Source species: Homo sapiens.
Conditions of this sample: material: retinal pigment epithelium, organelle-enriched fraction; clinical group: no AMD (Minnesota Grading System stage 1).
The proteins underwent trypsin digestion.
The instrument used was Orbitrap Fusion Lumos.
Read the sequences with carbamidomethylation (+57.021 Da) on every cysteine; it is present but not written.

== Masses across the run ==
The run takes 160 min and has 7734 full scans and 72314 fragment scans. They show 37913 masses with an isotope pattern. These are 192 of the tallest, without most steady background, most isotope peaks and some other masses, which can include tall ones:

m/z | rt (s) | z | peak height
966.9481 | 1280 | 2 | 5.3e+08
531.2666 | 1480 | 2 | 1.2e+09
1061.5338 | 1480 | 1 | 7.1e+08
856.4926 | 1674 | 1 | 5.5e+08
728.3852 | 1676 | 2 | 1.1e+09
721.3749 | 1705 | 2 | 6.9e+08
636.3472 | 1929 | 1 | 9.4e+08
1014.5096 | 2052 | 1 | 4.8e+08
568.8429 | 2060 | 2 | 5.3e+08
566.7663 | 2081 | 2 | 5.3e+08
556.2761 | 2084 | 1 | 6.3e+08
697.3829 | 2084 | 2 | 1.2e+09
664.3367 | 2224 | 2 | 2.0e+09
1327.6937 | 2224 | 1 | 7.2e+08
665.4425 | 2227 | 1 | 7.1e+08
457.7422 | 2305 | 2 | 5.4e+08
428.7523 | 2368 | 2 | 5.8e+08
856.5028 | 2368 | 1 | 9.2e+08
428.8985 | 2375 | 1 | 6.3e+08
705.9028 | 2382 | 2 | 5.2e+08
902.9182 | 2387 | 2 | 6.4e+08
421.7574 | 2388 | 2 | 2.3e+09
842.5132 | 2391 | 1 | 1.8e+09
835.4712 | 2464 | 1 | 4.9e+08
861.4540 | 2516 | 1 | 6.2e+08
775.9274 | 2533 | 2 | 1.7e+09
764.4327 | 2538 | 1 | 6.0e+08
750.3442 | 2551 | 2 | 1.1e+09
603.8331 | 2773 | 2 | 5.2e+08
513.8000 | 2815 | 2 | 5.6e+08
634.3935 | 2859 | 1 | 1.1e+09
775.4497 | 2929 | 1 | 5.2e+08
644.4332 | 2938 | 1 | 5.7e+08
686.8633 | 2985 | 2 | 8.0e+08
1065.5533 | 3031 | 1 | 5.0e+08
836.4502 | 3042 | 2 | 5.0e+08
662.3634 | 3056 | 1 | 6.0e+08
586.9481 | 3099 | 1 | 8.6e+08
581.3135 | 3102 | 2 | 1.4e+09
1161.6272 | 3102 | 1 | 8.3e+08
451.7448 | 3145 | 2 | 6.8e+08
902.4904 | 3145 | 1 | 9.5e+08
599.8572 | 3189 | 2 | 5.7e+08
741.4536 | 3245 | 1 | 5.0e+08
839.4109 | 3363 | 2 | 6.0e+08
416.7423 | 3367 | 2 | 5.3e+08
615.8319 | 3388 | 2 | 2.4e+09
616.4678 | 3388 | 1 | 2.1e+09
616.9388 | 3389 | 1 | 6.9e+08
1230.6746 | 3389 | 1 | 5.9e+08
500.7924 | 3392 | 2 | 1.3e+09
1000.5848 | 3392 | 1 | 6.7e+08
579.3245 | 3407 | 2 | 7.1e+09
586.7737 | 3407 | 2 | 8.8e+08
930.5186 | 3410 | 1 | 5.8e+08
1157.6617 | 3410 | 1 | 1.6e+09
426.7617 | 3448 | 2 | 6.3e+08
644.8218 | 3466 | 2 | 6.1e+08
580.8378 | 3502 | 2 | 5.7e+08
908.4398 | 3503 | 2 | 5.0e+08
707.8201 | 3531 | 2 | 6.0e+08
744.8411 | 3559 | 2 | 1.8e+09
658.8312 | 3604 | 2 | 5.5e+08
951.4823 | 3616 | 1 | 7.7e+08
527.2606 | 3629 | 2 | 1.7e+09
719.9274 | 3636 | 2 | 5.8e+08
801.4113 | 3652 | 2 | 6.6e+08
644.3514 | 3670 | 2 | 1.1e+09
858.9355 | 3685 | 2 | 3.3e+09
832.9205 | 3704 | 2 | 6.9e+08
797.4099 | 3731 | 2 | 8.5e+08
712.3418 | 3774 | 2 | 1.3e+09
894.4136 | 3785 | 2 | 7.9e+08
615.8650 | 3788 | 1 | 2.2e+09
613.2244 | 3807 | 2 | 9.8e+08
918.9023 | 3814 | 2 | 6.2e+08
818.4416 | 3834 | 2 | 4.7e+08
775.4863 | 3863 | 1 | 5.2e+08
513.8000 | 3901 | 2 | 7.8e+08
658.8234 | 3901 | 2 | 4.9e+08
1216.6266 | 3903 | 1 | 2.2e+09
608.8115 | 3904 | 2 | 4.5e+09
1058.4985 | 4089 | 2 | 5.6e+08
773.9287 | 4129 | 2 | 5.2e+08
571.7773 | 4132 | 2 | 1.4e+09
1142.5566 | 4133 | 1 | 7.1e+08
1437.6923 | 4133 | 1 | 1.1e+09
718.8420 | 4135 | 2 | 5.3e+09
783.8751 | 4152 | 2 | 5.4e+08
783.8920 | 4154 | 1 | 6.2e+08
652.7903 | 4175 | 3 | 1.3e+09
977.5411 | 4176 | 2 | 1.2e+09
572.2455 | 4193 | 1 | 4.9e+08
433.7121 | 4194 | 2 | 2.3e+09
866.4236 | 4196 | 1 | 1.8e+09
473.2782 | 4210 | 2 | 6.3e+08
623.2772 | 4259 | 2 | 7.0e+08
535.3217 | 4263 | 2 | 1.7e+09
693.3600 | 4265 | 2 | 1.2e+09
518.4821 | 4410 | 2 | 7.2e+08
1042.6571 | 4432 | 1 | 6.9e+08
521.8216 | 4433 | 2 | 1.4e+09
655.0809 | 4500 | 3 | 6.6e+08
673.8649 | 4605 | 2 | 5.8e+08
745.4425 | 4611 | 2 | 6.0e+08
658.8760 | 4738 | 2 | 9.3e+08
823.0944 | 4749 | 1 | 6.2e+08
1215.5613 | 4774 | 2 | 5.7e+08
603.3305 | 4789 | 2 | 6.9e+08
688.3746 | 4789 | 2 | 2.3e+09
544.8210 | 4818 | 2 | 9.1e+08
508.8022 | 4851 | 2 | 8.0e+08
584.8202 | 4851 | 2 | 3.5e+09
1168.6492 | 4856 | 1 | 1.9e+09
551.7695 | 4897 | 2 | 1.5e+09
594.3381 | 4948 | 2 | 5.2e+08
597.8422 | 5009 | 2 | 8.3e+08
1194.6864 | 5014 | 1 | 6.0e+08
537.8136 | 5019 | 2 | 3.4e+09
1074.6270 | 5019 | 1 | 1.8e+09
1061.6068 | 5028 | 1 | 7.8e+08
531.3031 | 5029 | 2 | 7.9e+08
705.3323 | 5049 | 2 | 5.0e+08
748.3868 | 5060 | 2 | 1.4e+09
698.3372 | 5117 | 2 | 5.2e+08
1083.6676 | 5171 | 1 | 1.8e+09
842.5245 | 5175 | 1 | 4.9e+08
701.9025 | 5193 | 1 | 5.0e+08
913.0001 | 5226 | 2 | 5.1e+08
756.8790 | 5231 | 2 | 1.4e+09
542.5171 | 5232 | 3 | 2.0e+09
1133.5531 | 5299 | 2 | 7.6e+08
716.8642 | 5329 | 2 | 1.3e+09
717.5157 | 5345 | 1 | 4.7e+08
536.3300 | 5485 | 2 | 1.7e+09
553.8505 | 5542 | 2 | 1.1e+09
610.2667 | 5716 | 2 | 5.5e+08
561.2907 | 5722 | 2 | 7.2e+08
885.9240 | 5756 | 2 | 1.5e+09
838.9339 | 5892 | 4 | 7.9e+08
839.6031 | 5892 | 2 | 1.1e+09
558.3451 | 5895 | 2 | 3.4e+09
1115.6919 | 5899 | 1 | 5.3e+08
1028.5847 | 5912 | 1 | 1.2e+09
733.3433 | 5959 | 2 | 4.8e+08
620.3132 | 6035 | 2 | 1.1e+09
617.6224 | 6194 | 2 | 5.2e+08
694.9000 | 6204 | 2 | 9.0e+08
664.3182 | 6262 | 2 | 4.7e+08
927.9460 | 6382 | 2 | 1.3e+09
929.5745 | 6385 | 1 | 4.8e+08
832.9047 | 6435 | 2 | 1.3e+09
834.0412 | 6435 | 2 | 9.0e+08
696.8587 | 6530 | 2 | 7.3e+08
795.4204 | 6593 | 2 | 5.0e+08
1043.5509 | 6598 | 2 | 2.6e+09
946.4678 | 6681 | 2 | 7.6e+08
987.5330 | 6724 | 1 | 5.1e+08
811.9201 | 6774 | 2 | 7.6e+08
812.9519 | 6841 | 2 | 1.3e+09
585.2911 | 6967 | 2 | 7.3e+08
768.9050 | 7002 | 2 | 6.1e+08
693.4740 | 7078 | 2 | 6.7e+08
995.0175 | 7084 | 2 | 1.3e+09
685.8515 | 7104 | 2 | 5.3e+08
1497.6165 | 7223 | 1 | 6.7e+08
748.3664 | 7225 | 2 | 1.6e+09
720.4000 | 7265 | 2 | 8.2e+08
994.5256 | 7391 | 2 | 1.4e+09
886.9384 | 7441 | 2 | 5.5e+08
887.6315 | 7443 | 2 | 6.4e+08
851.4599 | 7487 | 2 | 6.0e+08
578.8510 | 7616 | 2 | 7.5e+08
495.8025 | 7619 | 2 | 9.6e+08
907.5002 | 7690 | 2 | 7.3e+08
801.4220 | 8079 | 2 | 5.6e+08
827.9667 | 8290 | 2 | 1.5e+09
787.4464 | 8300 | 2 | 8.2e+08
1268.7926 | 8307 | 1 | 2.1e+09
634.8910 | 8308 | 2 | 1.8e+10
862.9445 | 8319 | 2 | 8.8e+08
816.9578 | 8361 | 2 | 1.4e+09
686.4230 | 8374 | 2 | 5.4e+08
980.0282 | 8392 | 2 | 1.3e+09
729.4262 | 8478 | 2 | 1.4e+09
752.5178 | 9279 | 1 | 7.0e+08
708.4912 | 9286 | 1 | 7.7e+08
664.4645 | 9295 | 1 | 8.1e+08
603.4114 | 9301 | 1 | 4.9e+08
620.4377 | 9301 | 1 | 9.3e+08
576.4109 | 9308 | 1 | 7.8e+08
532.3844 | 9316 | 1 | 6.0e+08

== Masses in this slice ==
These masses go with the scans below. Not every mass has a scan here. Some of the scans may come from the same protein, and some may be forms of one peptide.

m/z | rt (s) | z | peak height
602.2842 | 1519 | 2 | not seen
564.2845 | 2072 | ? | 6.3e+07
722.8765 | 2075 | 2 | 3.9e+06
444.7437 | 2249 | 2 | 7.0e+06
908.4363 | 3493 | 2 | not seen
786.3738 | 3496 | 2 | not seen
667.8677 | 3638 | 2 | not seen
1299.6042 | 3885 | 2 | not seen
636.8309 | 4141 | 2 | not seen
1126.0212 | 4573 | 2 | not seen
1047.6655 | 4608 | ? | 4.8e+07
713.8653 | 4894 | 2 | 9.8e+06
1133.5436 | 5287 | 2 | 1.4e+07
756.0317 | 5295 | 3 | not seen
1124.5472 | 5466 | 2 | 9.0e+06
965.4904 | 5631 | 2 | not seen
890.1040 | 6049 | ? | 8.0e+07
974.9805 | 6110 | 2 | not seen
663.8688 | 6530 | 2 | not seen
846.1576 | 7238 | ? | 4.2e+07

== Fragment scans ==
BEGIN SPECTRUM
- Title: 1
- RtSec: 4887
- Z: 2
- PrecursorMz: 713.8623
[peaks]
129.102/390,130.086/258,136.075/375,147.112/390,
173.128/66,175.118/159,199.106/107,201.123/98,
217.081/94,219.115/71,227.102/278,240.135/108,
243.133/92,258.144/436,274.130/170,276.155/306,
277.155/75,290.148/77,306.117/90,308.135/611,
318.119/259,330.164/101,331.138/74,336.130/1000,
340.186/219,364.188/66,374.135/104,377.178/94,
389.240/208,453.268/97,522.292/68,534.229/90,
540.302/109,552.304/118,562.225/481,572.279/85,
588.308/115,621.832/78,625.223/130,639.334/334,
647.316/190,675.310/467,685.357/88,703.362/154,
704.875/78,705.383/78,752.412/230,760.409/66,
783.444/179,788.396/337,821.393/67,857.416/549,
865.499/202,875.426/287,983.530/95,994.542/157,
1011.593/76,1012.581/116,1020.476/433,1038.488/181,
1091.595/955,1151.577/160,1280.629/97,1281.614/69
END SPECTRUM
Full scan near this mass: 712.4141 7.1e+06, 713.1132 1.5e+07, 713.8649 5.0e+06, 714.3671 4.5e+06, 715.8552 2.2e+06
Assigned peaks:
129.102 y1-H2O
130.086 y1-NH3
136.075 immonium Y
147.112 y1
173.128 internal IS-CO
199.106 internal PE-CO
201.123 internal IS
227.102 internal PE
243.133 internal EI
258.144 y2-H2O
276.155 y2
277.155 internal YL
308.135 a3
318.119 b3-H2O
336.130 b3
340.186 internal PEI
364.188 internal ISY
389.240 y3
453.268 internal PEII
534.229 a5
540.302 internal PEIIS
552.304 y4
562.225 b5
639.334 y5
647.316 a6
675.310 b6
703.362 internal PEIISY
752.412 y6
788.396 b7
857.416 b8-H2O
865.499 y7
875.426 b8
994.542 y8
1020.476 b9-H2O
1038.488 b9
1091.595 y9
1151.577 b10
1280.629 b11
Call: (-17.03)-QSHPEIISYLEK - very high, 99%
From: LETM1 domain-containing protein 1 (LETMD1, Q6P1Q0)

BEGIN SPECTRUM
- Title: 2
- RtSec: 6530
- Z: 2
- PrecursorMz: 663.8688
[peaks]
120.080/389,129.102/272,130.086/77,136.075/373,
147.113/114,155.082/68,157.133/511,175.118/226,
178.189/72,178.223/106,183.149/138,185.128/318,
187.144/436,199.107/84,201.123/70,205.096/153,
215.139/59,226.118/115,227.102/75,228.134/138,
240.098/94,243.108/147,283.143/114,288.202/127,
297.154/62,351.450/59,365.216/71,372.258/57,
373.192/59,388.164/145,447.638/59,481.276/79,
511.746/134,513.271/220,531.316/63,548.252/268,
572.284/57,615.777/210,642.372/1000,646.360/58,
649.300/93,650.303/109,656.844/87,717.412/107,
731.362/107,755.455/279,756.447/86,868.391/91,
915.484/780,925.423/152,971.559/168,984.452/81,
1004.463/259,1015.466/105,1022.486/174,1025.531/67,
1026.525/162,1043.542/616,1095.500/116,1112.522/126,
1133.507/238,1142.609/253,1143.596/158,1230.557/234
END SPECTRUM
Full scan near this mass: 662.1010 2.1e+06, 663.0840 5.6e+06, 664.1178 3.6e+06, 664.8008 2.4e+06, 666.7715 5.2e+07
Assigned peaks:
157.133 a2
175.118 y1
185.128 b2
288.202 y2
388.164 internal VQC
572.284 b5
642.372 y5
755.455 y6
915.484 y7
1026.525 y8-NH3
1043.542 y8
1142.609 y9
Call: AIVQCIPAWLR - very high, 99%
From: Solute carrier family 53 member 1 (XPR1, Q9UBH6)

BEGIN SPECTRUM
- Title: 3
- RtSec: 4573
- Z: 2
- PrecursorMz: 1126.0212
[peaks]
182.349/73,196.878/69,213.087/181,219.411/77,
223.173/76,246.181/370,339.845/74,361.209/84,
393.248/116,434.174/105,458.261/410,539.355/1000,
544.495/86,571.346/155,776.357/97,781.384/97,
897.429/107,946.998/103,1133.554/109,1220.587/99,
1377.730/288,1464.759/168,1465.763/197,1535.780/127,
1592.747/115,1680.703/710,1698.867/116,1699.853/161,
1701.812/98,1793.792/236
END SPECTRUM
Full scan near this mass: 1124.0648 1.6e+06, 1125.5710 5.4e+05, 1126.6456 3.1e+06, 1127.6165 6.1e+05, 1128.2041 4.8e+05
Assigned peaks:
246.181 y2
361.209 y3
458.261 y4
571.346 y5
1680.703 b14
1793.792 b15
Call: YSFESIREESSYSDIPDVK - low, 60%
From: Volume-regulated anion channel subunit LRRC8A (LRRC8A, Q8IWT6), if the peptide is right

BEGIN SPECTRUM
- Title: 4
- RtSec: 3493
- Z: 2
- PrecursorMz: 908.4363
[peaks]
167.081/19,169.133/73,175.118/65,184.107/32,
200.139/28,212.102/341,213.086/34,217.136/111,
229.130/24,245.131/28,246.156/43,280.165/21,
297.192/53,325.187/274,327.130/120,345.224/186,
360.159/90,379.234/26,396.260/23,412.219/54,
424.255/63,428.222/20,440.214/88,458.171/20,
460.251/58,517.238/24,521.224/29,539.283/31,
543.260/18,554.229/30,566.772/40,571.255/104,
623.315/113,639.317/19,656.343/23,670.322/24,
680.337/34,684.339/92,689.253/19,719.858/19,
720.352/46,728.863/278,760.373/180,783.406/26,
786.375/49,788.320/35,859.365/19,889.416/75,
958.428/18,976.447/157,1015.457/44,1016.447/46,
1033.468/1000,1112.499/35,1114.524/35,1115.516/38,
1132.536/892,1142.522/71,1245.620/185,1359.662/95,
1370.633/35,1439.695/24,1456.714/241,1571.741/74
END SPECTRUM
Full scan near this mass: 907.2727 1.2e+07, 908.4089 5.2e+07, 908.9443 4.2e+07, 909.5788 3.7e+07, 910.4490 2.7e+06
Assigned peaks:
175.118 y1
184.107 internal PN-CO
212.102 internal PN
213.086 internal DP
217.136 a2
229.130 y2-NH3
245.131 b2
246.156 y2
325.187 internal PNI
327.130 internal DPN
345.224 y3
360.159 b3
424.255 internal PNIV
440.214 internal DPNI
458.171 internal MDPN
460.251 y4
517.238 y9(2+)
543.260 a5
554.229 b5-NH3
566.772 y10(2+)
571.255 b5
623.315 y5
656.343 a6
680.337 y12(2+)
684.339 b6
719.858 y13-H2O(2+)
720.352 y13-NH3(2+)
728.863 y13(2+)
760.373 y6
783.406 b7
786.375 y14(2+)
889.416 y7
958.428 y8-H2O
976.447 y8
1015.457 y9-H2O
1016.447 y9-NH3
1033.468 y9
1114.524 y10-H2O
1115.516 y10-NH3
1132.536 y10
1245.620 y11
1359.662 y12
1439.695 y13-NH3
1456.714 y13
1571.741 y14
Call: IMDPNIVGSEHYDVAR - very high, 99%
From: ATP synthase F(1) complex subunit beta, mitochondrial (ATP5F1B, P06576)

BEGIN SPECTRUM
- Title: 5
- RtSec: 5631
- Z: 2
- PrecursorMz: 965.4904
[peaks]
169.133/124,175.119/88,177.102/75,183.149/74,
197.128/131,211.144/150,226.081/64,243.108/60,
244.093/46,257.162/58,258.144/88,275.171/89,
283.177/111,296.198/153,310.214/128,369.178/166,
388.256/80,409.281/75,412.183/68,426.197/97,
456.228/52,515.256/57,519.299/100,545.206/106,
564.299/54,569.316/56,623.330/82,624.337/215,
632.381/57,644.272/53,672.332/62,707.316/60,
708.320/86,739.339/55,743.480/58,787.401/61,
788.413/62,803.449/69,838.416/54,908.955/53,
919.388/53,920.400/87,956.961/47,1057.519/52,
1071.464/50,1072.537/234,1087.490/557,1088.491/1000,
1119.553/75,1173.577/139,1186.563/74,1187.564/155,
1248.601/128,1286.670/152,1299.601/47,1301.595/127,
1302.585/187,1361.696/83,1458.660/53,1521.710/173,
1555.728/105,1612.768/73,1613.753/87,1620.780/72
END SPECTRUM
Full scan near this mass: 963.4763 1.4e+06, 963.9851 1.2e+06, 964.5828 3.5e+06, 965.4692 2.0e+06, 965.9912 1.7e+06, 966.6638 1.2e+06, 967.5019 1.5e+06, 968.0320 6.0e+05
Assigned peaks:
183.149 a2
211.144 b2
257.162 y2-H2O
258.144 y2-NH3
275.171 y2
296.198 internal PVV
310.214 b3
388.256 y3
409.281 b4
456.228 internal PVVC
519.299 y4
569.316 b5
632.381 y5
672.332 y12-H2O(2+)
803.449 y7
908.955 y16(2+)
1119.553 y10
1248.601 y11
1361.696 y12
1521.710 y13
1620.780 y14
Call: IPVVCLESDNGNIMIQK - very high, 99%
From: Ragulator complex protein LAMTOR5 (LAMTOR5, O43504)

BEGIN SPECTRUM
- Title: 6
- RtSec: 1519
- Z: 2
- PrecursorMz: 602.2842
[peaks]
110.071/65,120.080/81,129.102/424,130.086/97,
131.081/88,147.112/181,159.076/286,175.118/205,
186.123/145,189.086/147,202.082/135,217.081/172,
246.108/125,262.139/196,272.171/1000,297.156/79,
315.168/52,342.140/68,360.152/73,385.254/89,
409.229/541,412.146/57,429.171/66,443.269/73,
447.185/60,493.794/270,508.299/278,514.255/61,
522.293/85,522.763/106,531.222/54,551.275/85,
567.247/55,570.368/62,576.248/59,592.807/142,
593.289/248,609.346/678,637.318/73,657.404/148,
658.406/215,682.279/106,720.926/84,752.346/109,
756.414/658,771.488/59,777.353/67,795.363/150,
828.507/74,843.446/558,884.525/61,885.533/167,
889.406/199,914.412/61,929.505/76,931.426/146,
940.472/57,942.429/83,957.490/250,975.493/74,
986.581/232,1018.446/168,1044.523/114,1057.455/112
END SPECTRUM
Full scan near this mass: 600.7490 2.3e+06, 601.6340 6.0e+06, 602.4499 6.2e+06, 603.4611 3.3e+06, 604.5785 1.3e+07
Assigned peaks:
110.071 immonium H
120.080 immonium F
129.102 y1-H2O
130.086 y1-NH3
147.112 y1
186.123 b2
262.139 y2
297.156 b3-H2O
315.168 b3
522.293 y4
567.247 b5
637.318 y5
682.279 b6
752.346 y6
777.353 b7-H2O
795.363 b7
889.406 y7
942.429 b8
1018.446 y8
1057.455 b9
Call: GKEHDDIFDK - very high, 99%
From: Dynamin-like GTPase OPA1, mitochondrial (OPA1, O60313)
Apparently also in the isolation window: TGSNSFTVHPR (2+, m/z 601.80): b2 159.076, y1 175.118, b3 246.108, y2 272.171, b4 360.152, y3 409.229, b5 447.185, y4 508.299, y5 609.346, y6 756.414, y7 843.446, b9 931.426, y8 957.490, y9 1044.523

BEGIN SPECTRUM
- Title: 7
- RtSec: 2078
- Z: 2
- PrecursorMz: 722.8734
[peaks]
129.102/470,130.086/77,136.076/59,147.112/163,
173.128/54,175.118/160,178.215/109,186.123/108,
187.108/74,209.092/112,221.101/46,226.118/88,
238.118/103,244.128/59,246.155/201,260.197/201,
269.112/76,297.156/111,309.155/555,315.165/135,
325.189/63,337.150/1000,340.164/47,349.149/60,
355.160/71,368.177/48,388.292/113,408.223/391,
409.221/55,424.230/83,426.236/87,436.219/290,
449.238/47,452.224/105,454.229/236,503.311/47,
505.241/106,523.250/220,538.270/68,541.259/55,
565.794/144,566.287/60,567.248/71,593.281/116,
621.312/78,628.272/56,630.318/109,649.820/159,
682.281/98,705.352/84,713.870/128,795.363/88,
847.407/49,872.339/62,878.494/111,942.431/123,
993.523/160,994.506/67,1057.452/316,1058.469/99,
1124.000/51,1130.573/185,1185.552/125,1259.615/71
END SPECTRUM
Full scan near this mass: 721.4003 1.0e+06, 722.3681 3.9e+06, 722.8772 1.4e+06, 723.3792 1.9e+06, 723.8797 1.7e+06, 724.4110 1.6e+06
Compared with scan 6, this peptide measures about 241.18 Da heavier. Shared peaks include scan 6's b2, b3, b5, b6, b7, b8, b9 and y1. Shifted by that mass: that scan's y2 to 503.311 (y4 here), y5 to 878.494 (y7 here), y6 to 993.523 (y8 here), y7 to 1130.573 (y9 here), y8 to 1259.615 (y10 here).
Assigned peaks:
129.102 y1-H2O
130.086 y1-NH3
147.112 y1
186.123 b2
260.197 y2
297.156 b3-H2O
315.165 b3
388.292 y3
424.230 a4
452.224 b4
503.311 y4
565.794 y9(2+)
567.248 b5
593.281 b10(2+)
621.312 y10-H2O(2+)
630.318 y10(2+)
649.820 b11(2+)
682.281 b6
713.870 parent-H2O(2+)
795.363 b7
878.494 y7
942.431 b8
993.523 y8
1057.452 b9
1130.573 y9
1185.552 b10
1259.615 y10
Call: GKEHDDIFDKLK - very high, 99%
From: Dynamin-like GTPase OPA1, mitochondrial (OPA1, O60313)

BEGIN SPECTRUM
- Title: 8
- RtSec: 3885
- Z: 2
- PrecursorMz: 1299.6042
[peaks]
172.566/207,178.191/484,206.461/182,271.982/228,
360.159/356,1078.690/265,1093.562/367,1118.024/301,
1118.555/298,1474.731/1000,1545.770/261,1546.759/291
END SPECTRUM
Assigned peaks:
360.159 b3
1474.731 y13
1545.770 y14
Call: DMLYSAQDQAPSVEVTDEDTVKR picked at isotope +1 - low, 60%
From: Solute carrier family 53 member 1 (XPR1, Q9UBH6), if the peptide is right

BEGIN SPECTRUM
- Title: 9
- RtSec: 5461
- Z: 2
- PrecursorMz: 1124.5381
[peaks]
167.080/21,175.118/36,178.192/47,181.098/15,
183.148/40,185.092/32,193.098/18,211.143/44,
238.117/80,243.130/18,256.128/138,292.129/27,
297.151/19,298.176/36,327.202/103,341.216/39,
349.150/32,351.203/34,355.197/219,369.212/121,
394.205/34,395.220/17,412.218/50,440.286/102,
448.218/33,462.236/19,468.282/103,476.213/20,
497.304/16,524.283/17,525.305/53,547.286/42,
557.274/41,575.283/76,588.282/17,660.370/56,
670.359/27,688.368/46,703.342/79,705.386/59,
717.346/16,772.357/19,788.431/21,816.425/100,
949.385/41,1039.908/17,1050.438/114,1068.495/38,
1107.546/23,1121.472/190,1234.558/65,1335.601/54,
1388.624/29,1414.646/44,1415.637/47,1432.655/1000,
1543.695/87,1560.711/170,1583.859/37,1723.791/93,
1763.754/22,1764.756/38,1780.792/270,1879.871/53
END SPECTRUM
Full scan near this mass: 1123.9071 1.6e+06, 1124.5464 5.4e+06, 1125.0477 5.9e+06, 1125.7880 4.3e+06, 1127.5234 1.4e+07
Assigned peaks:
167.080 internal PS-H2O
175.118 y1
183.148 a2
185.092 internal PS
211.143 b2
238.117 internal PSA-H2O
256.128 internal PSA
292.129 internal YQ
298.176 b3
341.216 a4
349.150 internal GYQ
351.203 b4-H2O
355.197 internal PSAV
369.212 b4
412.218 internal PSAVG
440.286 a5
448.218 internal VGYQ
468.282 b5
525.305 b6
575.283 internal PSAVGY
660.370 a7
670.359 b7-H2O
688.368 b7
772.357 y14-NH3(2+)
788.431 a8
816.425 b8
949.385 y8
1050.438 y9
1121.472 y10
1234.558 y11
1335.601 y12
1414.646 y13-H2O
1415.637 y13-NH3
1432.655 y13
1543.695 y14-NH3
1560.711 y14
1723.791 y15
1763.754 y16-NH3
1764.756 y16-NH3 13C
1780.792 y16
1879.871 y17
Call: IPSAVGYQPTLATD(-18.01)MGTMQER - low, 55% / IPSAVGYQPTLATDMGT(-18.01)MQER - very low, 20% / IPSAVGYQPTLATDMGTMQE(-18.01)R - very low, 5%
Positional isomers that this scan does not fully resolve.
From: ATP synthase F(1) complex subunit beta, mitochondrial (ATP5F1B, P06576), if the peptide is right

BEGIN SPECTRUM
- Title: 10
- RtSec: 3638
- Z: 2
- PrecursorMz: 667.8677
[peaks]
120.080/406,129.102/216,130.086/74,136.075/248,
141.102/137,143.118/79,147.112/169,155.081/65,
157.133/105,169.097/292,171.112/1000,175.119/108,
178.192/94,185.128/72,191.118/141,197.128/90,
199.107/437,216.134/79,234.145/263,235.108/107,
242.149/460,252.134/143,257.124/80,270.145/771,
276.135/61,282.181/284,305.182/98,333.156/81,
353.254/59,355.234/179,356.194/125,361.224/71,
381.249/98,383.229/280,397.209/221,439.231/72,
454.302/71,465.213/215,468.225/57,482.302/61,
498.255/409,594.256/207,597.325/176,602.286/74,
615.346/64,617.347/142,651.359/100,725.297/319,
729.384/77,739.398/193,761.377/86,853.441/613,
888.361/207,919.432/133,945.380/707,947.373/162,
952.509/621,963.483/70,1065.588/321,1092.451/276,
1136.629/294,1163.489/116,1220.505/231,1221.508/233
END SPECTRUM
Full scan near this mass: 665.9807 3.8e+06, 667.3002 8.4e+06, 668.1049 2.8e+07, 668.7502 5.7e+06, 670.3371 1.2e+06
Assigned peaks:
129.102 y1-H2O
130.086 y1-NH3
136.075 immonium Y
141.102 internal PA-CO
147.112 y1
157.133 internal AL-CO
169.097 internal PA
171.112 a2
185.128 internal AL
199.107 b2
216.134 y2-H2O
234.145 y2
242.149 a3
252.134 b3-H2O
257.124 internal NAA
270.145 b3
282.181 internal PAL
355.234 a4
356.194 internal VNAA
381.249 internal PALV
383.229 b4
397.209 y3
454.302 a5
482.302 b5
498.255 y4
597.325 y5
617.347 y12(2+)
739.398 y7
853.441 y8
952.509 y9
1065.588 y10
1136.629 y11
Call: TPALVNAAVTYSK - very high, 99%
From: ATP synthase F(0) complex subunit g, mitochondrial (ATP5MG, O75964)

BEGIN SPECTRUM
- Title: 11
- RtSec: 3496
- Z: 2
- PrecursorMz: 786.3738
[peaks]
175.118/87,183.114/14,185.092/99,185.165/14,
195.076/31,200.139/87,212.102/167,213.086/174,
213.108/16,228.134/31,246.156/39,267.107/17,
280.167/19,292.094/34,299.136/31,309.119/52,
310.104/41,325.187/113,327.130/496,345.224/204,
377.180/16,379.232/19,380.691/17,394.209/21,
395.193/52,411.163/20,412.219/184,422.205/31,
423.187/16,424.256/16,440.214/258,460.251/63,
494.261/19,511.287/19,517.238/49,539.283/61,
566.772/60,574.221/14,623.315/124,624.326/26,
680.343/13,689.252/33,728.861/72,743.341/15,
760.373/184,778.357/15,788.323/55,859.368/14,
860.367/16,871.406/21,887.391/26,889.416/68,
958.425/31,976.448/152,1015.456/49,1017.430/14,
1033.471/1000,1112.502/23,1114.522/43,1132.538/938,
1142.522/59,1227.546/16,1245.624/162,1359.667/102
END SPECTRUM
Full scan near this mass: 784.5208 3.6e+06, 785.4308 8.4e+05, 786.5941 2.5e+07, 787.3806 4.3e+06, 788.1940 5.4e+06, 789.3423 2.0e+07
Compared with scan 4, this peptide measures about 244.12 Da lighter. Recurring here: scan 4's y8, y9, y9(2+), y10, y10(2+), y11, y12 and y13(2+). Moved by the same mass: scan 4's b5 to 327.130 (b3 here), b6 to 440.214 (b4 here), b7 to 539.283 (b5 here).
Assigned peaks:
175.118 y1
185.092 a2
195.076 b2-H2O
200.139 internal NI-CO
212.102 internal PN
213.086 b2
213.108 internal PN 13C
228.134 internal NI
246.156 y2
267.107 internal EH
299.136 a3
309.119 b3-H2O
310.104 b3-NH3
325.187 internal PNI
327.130 b3
345.224 y3
411.163 internal GSEH
412.219 a4
422.205 b4-H2O
423.187 b4-NH3
424.256 internal PNIV
440.214 b4
460.251 y4
511.287 a5
517.238 y9(2+)
539.283 b5
566.772 y10(2+)
623.315 y5
728.861 y13(2+)
743.341 y6-NH3
760.373 y6
871.406 y7-H2O
889.416 y7
976.448 y8
1015.456 y9-H2O
1033.471 y9
1112.502 b10
1114.522 y10-H2O
1132.538 y10
1245.624 y11
1359.667 y12
Call: DPNIVGSEHYDVAR - very high, 99%
From: ATP synthase F(1) complex subunit beta, mitochondrial (ATP5F1B, P06576)

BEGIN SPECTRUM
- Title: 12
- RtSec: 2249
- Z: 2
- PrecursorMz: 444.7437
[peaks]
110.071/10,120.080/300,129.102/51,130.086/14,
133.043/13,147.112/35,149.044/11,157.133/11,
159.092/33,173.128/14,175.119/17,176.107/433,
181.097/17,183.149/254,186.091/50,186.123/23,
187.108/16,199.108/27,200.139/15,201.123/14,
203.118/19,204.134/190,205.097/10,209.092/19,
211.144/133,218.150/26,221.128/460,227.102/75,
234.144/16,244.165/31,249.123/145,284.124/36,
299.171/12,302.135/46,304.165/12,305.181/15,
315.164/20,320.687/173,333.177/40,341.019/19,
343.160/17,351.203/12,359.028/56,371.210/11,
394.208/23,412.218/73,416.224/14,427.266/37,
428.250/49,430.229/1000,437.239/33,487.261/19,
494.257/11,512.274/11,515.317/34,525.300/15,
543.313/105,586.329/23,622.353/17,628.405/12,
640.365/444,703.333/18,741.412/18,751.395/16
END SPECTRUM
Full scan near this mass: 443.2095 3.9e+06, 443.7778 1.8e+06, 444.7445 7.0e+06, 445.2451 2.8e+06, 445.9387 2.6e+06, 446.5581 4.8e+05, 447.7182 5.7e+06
Assigned peaks:
120.080 immonium F
129.102 y1-H2O
130.086 y1-NH3
147.112 y1
181.097 internal TP-H2O
183.149 internal PL-CO
186.123 y2-H2O
187.108 y2-NH3
199.108 internal TP
204.134 y2
209.092 internal PE-H2O
211.144 internal PL
221.128 a2
227.102 internal PE
249.123 b2
284.124 internal PEG
315.164 y3-H2O
320.687 y6(2+)
333.177 y3
371.210 y7(2+)
412.218 y4-H2O
430.229 y4
437.239 internal PLPE
494.257 internal PLPEG
525.300 y5-H2O
543.313 y5
622.353 y6-H2O
640.365 y6
741.412 y7
Call: FTPLPEGK - very high, 99%
From: CAAX prenyl protease 1 homolog (ZMPSTE24, O75844)

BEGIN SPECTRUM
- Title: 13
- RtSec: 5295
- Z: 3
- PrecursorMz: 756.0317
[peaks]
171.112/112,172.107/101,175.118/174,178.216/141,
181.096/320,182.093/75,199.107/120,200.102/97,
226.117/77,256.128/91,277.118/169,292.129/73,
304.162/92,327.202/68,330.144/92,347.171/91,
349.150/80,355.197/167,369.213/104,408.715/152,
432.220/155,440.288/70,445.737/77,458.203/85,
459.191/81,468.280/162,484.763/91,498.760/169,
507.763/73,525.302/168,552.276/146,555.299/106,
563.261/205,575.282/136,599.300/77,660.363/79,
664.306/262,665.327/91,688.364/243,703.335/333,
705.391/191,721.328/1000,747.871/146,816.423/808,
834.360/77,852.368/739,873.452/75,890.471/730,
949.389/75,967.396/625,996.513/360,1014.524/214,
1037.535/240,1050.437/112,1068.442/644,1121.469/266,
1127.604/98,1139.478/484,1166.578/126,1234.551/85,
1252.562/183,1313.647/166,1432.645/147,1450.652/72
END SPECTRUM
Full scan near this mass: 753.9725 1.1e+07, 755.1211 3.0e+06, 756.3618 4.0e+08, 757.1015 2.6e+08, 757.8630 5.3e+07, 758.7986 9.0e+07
Assigned peaks:
171.112 internal AV
175.118 y1
181.096 internal PT-H2O
199.107 internal PT
226.117 internal QP
256.128 internal PSA
292.129 internal YQ
304.162 y2
349.150 internal GYQ
355.197 internal PSAV
369.213 b4
432.220 y3
440.288 a5
468.280 b5
525.302 b6
563.261 y4
575.282 internal PSAVGY
599.300 internal PTLATD
664.306 y5
688.364 b7
721.328 y6
816.423 b8
834.360 y7-H2O
852.368 y7
949.389 y8-H2O
967.396 y8
996.513 b10-H2O
1014.524 b10
1050.437 y9-H2O
1068.442 y9
1121.469 y10-H2O
1127.604 b11
1139.478 y10
1234.551 y11-H2O
1252.562 y11
1432.645 y13-H2O
1450.652 y13
Call: IPSAVGYQPTLATDMGTMQER - very high, 99%
From: ATP synthase F(1) complex subunit beta, mitochondrial (ATP5F1B, P06576)
Apparently also in the isolation window: QAFEFPQINYQK (2+, m/z 756.88): b2 200.102, b3 347.171, y4 552.276, y7 890.471, y8 1037.535, y9 1166.578, y10 1313.647

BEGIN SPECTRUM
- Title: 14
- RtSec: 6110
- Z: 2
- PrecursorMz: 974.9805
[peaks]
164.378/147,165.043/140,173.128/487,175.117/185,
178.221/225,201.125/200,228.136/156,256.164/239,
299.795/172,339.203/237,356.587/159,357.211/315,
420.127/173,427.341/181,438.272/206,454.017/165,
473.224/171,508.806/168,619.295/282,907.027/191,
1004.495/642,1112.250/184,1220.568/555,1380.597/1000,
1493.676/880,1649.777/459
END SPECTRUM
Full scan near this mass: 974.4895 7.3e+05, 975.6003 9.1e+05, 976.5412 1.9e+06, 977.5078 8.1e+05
Assigned peaks:
173.128 a2
175.117 y1
201.125 b2
228.136 internal LN
256.164 internal VGV
339.203 b4-H2O
357.211 b4
438.272 b5-H2O
619.295 y5
1004.495 y9
1220.568 y11
1380.597 y12
1493.676 y13
1649.777 y15
Call: SIVGVLCTDSQGLNLGCR - very high, 99%
From: Ragulator complex protein LAMTOR5 (LAMTOR5, O43504)

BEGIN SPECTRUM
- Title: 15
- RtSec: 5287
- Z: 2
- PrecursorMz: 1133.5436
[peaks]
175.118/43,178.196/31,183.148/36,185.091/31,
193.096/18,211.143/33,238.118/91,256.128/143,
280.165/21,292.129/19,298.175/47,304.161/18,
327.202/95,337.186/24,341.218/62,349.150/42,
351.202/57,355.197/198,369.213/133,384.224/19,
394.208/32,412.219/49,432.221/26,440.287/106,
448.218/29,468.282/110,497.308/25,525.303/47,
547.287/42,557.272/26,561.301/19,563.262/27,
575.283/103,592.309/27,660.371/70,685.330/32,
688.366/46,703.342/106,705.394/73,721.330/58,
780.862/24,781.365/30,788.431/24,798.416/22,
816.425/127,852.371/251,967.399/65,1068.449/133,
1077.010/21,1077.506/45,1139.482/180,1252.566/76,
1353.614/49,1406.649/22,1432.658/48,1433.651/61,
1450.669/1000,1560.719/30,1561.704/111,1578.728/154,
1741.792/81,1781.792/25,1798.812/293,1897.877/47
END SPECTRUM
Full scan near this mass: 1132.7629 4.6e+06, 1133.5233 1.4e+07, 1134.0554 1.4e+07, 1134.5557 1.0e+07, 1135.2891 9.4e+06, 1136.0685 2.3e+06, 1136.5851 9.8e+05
Same neutral mass as scan 13, at another charge and at about the same time. Recurring here: scan 13's y4, y6, y7, y8, y9, y10, y11 and y13.
Assigned peaks:
175.118 y1
183.148 a2
185.091 internal PS
211.143 b2
238.118 internal PSA-H2O
256.128 internal PSA
280.165 b3-H2O
292.129 internal YQ
298.175 b3
304.161 y2
341.218 a4
349.150 internal GYQ
351.202 b4-H2O
355.197 internal PSAV
369.213 b4
412.219 internal PSAVG
432.221 y3
440.287 a5
448.218 internal VGYQ
468.282 b5
497.308 a6
525.303 b6
563.262 y4
575.283 internal PSAVGY
660.371 a7
688.366 b7
721.330 y6
780.862 y14-H2O(2+)
781.365 y14-H2O(2+) 13C
788.431 a8
798.416 b8-H2O
816.425 b8
852.371 y7
967.399 y8
1068.449 y9
1077.010 y20(2+)
1077.506 y20(2+) 13C
1139.482 y10
1252.566 y11
1353.614 y12
1432.658 y13-H2O
1433.651 y13-NH3
1450.669 y13
1560.719 y14-H2O
1561.704 y14-NH3
1578.728 y14
1741.792 y15
1781.792 y16-NH3
1798.812 y16
1897.877 y17
Call: IPSAVGYQPTLATDMGTMQER - very high, 99%
From: ATP synthase F(1) complex subunit beta, mitochondrial (ATP5F1B, P06576)

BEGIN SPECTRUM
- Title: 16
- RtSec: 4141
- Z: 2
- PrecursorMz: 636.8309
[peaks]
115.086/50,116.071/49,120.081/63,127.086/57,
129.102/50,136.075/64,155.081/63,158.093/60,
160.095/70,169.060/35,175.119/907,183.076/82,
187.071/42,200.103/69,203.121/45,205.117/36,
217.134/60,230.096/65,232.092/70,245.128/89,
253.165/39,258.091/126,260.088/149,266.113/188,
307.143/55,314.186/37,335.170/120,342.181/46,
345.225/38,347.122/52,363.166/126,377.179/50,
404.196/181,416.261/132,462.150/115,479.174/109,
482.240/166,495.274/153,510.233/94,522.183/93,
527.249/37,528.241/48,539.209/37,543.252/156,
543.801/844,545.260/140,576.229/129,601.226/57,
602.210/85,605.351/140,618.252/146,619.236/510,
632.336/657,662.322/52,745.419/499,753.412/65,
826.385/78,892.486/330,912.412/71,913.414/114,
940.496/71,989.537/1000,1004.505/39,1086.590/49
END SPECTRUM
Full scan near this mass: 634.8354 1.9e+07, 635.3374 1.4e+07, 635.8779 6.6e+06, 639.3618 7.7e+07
Assigned peaks:
120.081 immonium F
127.086 internal GP-CO
155.081 internal GP
158.093 y1-NH3
169.060 b2-H2O
175.119 y1
187.071 b2
217.134 internal PF-CO
245.128 internal PF
266.113 b3-H2O
342.181 internal PPF
345.225 y3
363.166 b4-H2O
416.261 y4
495.274 y9(2+)
510.233 b5-H2O
528.241 b5
543.801 y10(2+)
632.336 y6
745.419 y7
892.486 y8
989.537 y9
1086.590 y10
Call: EGPPFISEAAVR - very high, 99%
From: ER membrane protein complex subunit 6 (EMC6, Q9BV81)

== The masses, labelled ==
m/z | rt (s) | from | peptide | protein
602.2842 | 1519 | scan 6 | GKEHDDIFDK | OPA1
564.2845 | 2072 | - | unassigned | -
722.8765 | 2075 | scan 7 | GKEHDDIFDKLK | OPA1
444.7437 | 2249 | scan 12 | FTPLPEGK | ZMPSTE24
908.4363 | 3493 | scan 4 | IMDPNIVGSEHYDVAR | ATP5F1B
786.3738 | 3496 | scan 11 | DPNIVGSEHYDVAR | ATP5F1B
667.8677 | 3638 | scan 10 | TPALVNAAVTYSK | ATP5MG
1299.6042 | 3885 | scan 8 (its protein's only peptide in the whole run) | DMLYSAQDQAPSVEVTDEDTVKR picked at isotope +1 (uncertain) | XPR1, if the peptide is right (rests on one peptide)
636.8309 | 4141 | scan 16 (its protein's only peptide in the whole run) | EGPPFISEAAVR | EMC6 (rests on one peptide)
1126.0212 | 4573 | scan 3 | YSFESIREESSYSDIPDVK (uncertain) | LRRC8A, if the peptide is right
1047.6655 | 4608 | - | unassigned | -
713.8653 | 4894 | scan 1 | (-17.03)-QSHPEIISYLEK | LETMD1
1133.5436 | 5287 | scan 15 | IPSAVGYQPTLATDMGTMQER | ATP5F1B
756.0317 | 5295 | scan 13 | IPSAVGYQPTLATDMGTMQER | ATP5F1B
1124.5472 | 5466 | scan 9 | IPSAVGYQPTLATD(-18.01)MGTMQER (uncertain) | ATP5F1B, if the peptide is right
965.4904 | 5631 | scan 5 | IPVVCLESDNGNIMIQK | LAMTOR5
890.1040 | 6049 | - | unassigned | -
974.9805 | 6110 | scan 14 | SIVGVLCTDSQGLNLGCR | LAMTOR5
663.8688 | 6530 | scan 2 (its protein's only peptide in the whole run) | AIVQCIPAWLR | XPR1 (rests on one peptide)
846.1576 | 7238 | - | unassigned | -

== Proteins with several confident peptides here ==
- Scans 4, 11, 13 and 15: 3 peptides of ATP synthase F(1) complex subunit beta, mitochondrial (ATP5F1B, P06576). These scans cover residues 325-345 and 407-422 of its 529 residues. Scan 9 may belong here too.
- Scans 5 and 14: 2 peptides of Ragulator complex protein LAMTOR5 (LAMTOR5, O43504). These scans cover residues 17-34 and 62-78 of its 91 residues.
- Scans 6 and 7: 2 peptides of Dynamin-like GTPase OPA1, mitochondrial (OPA1, O60313). These scans cover residues 690-701 of its 960 residues.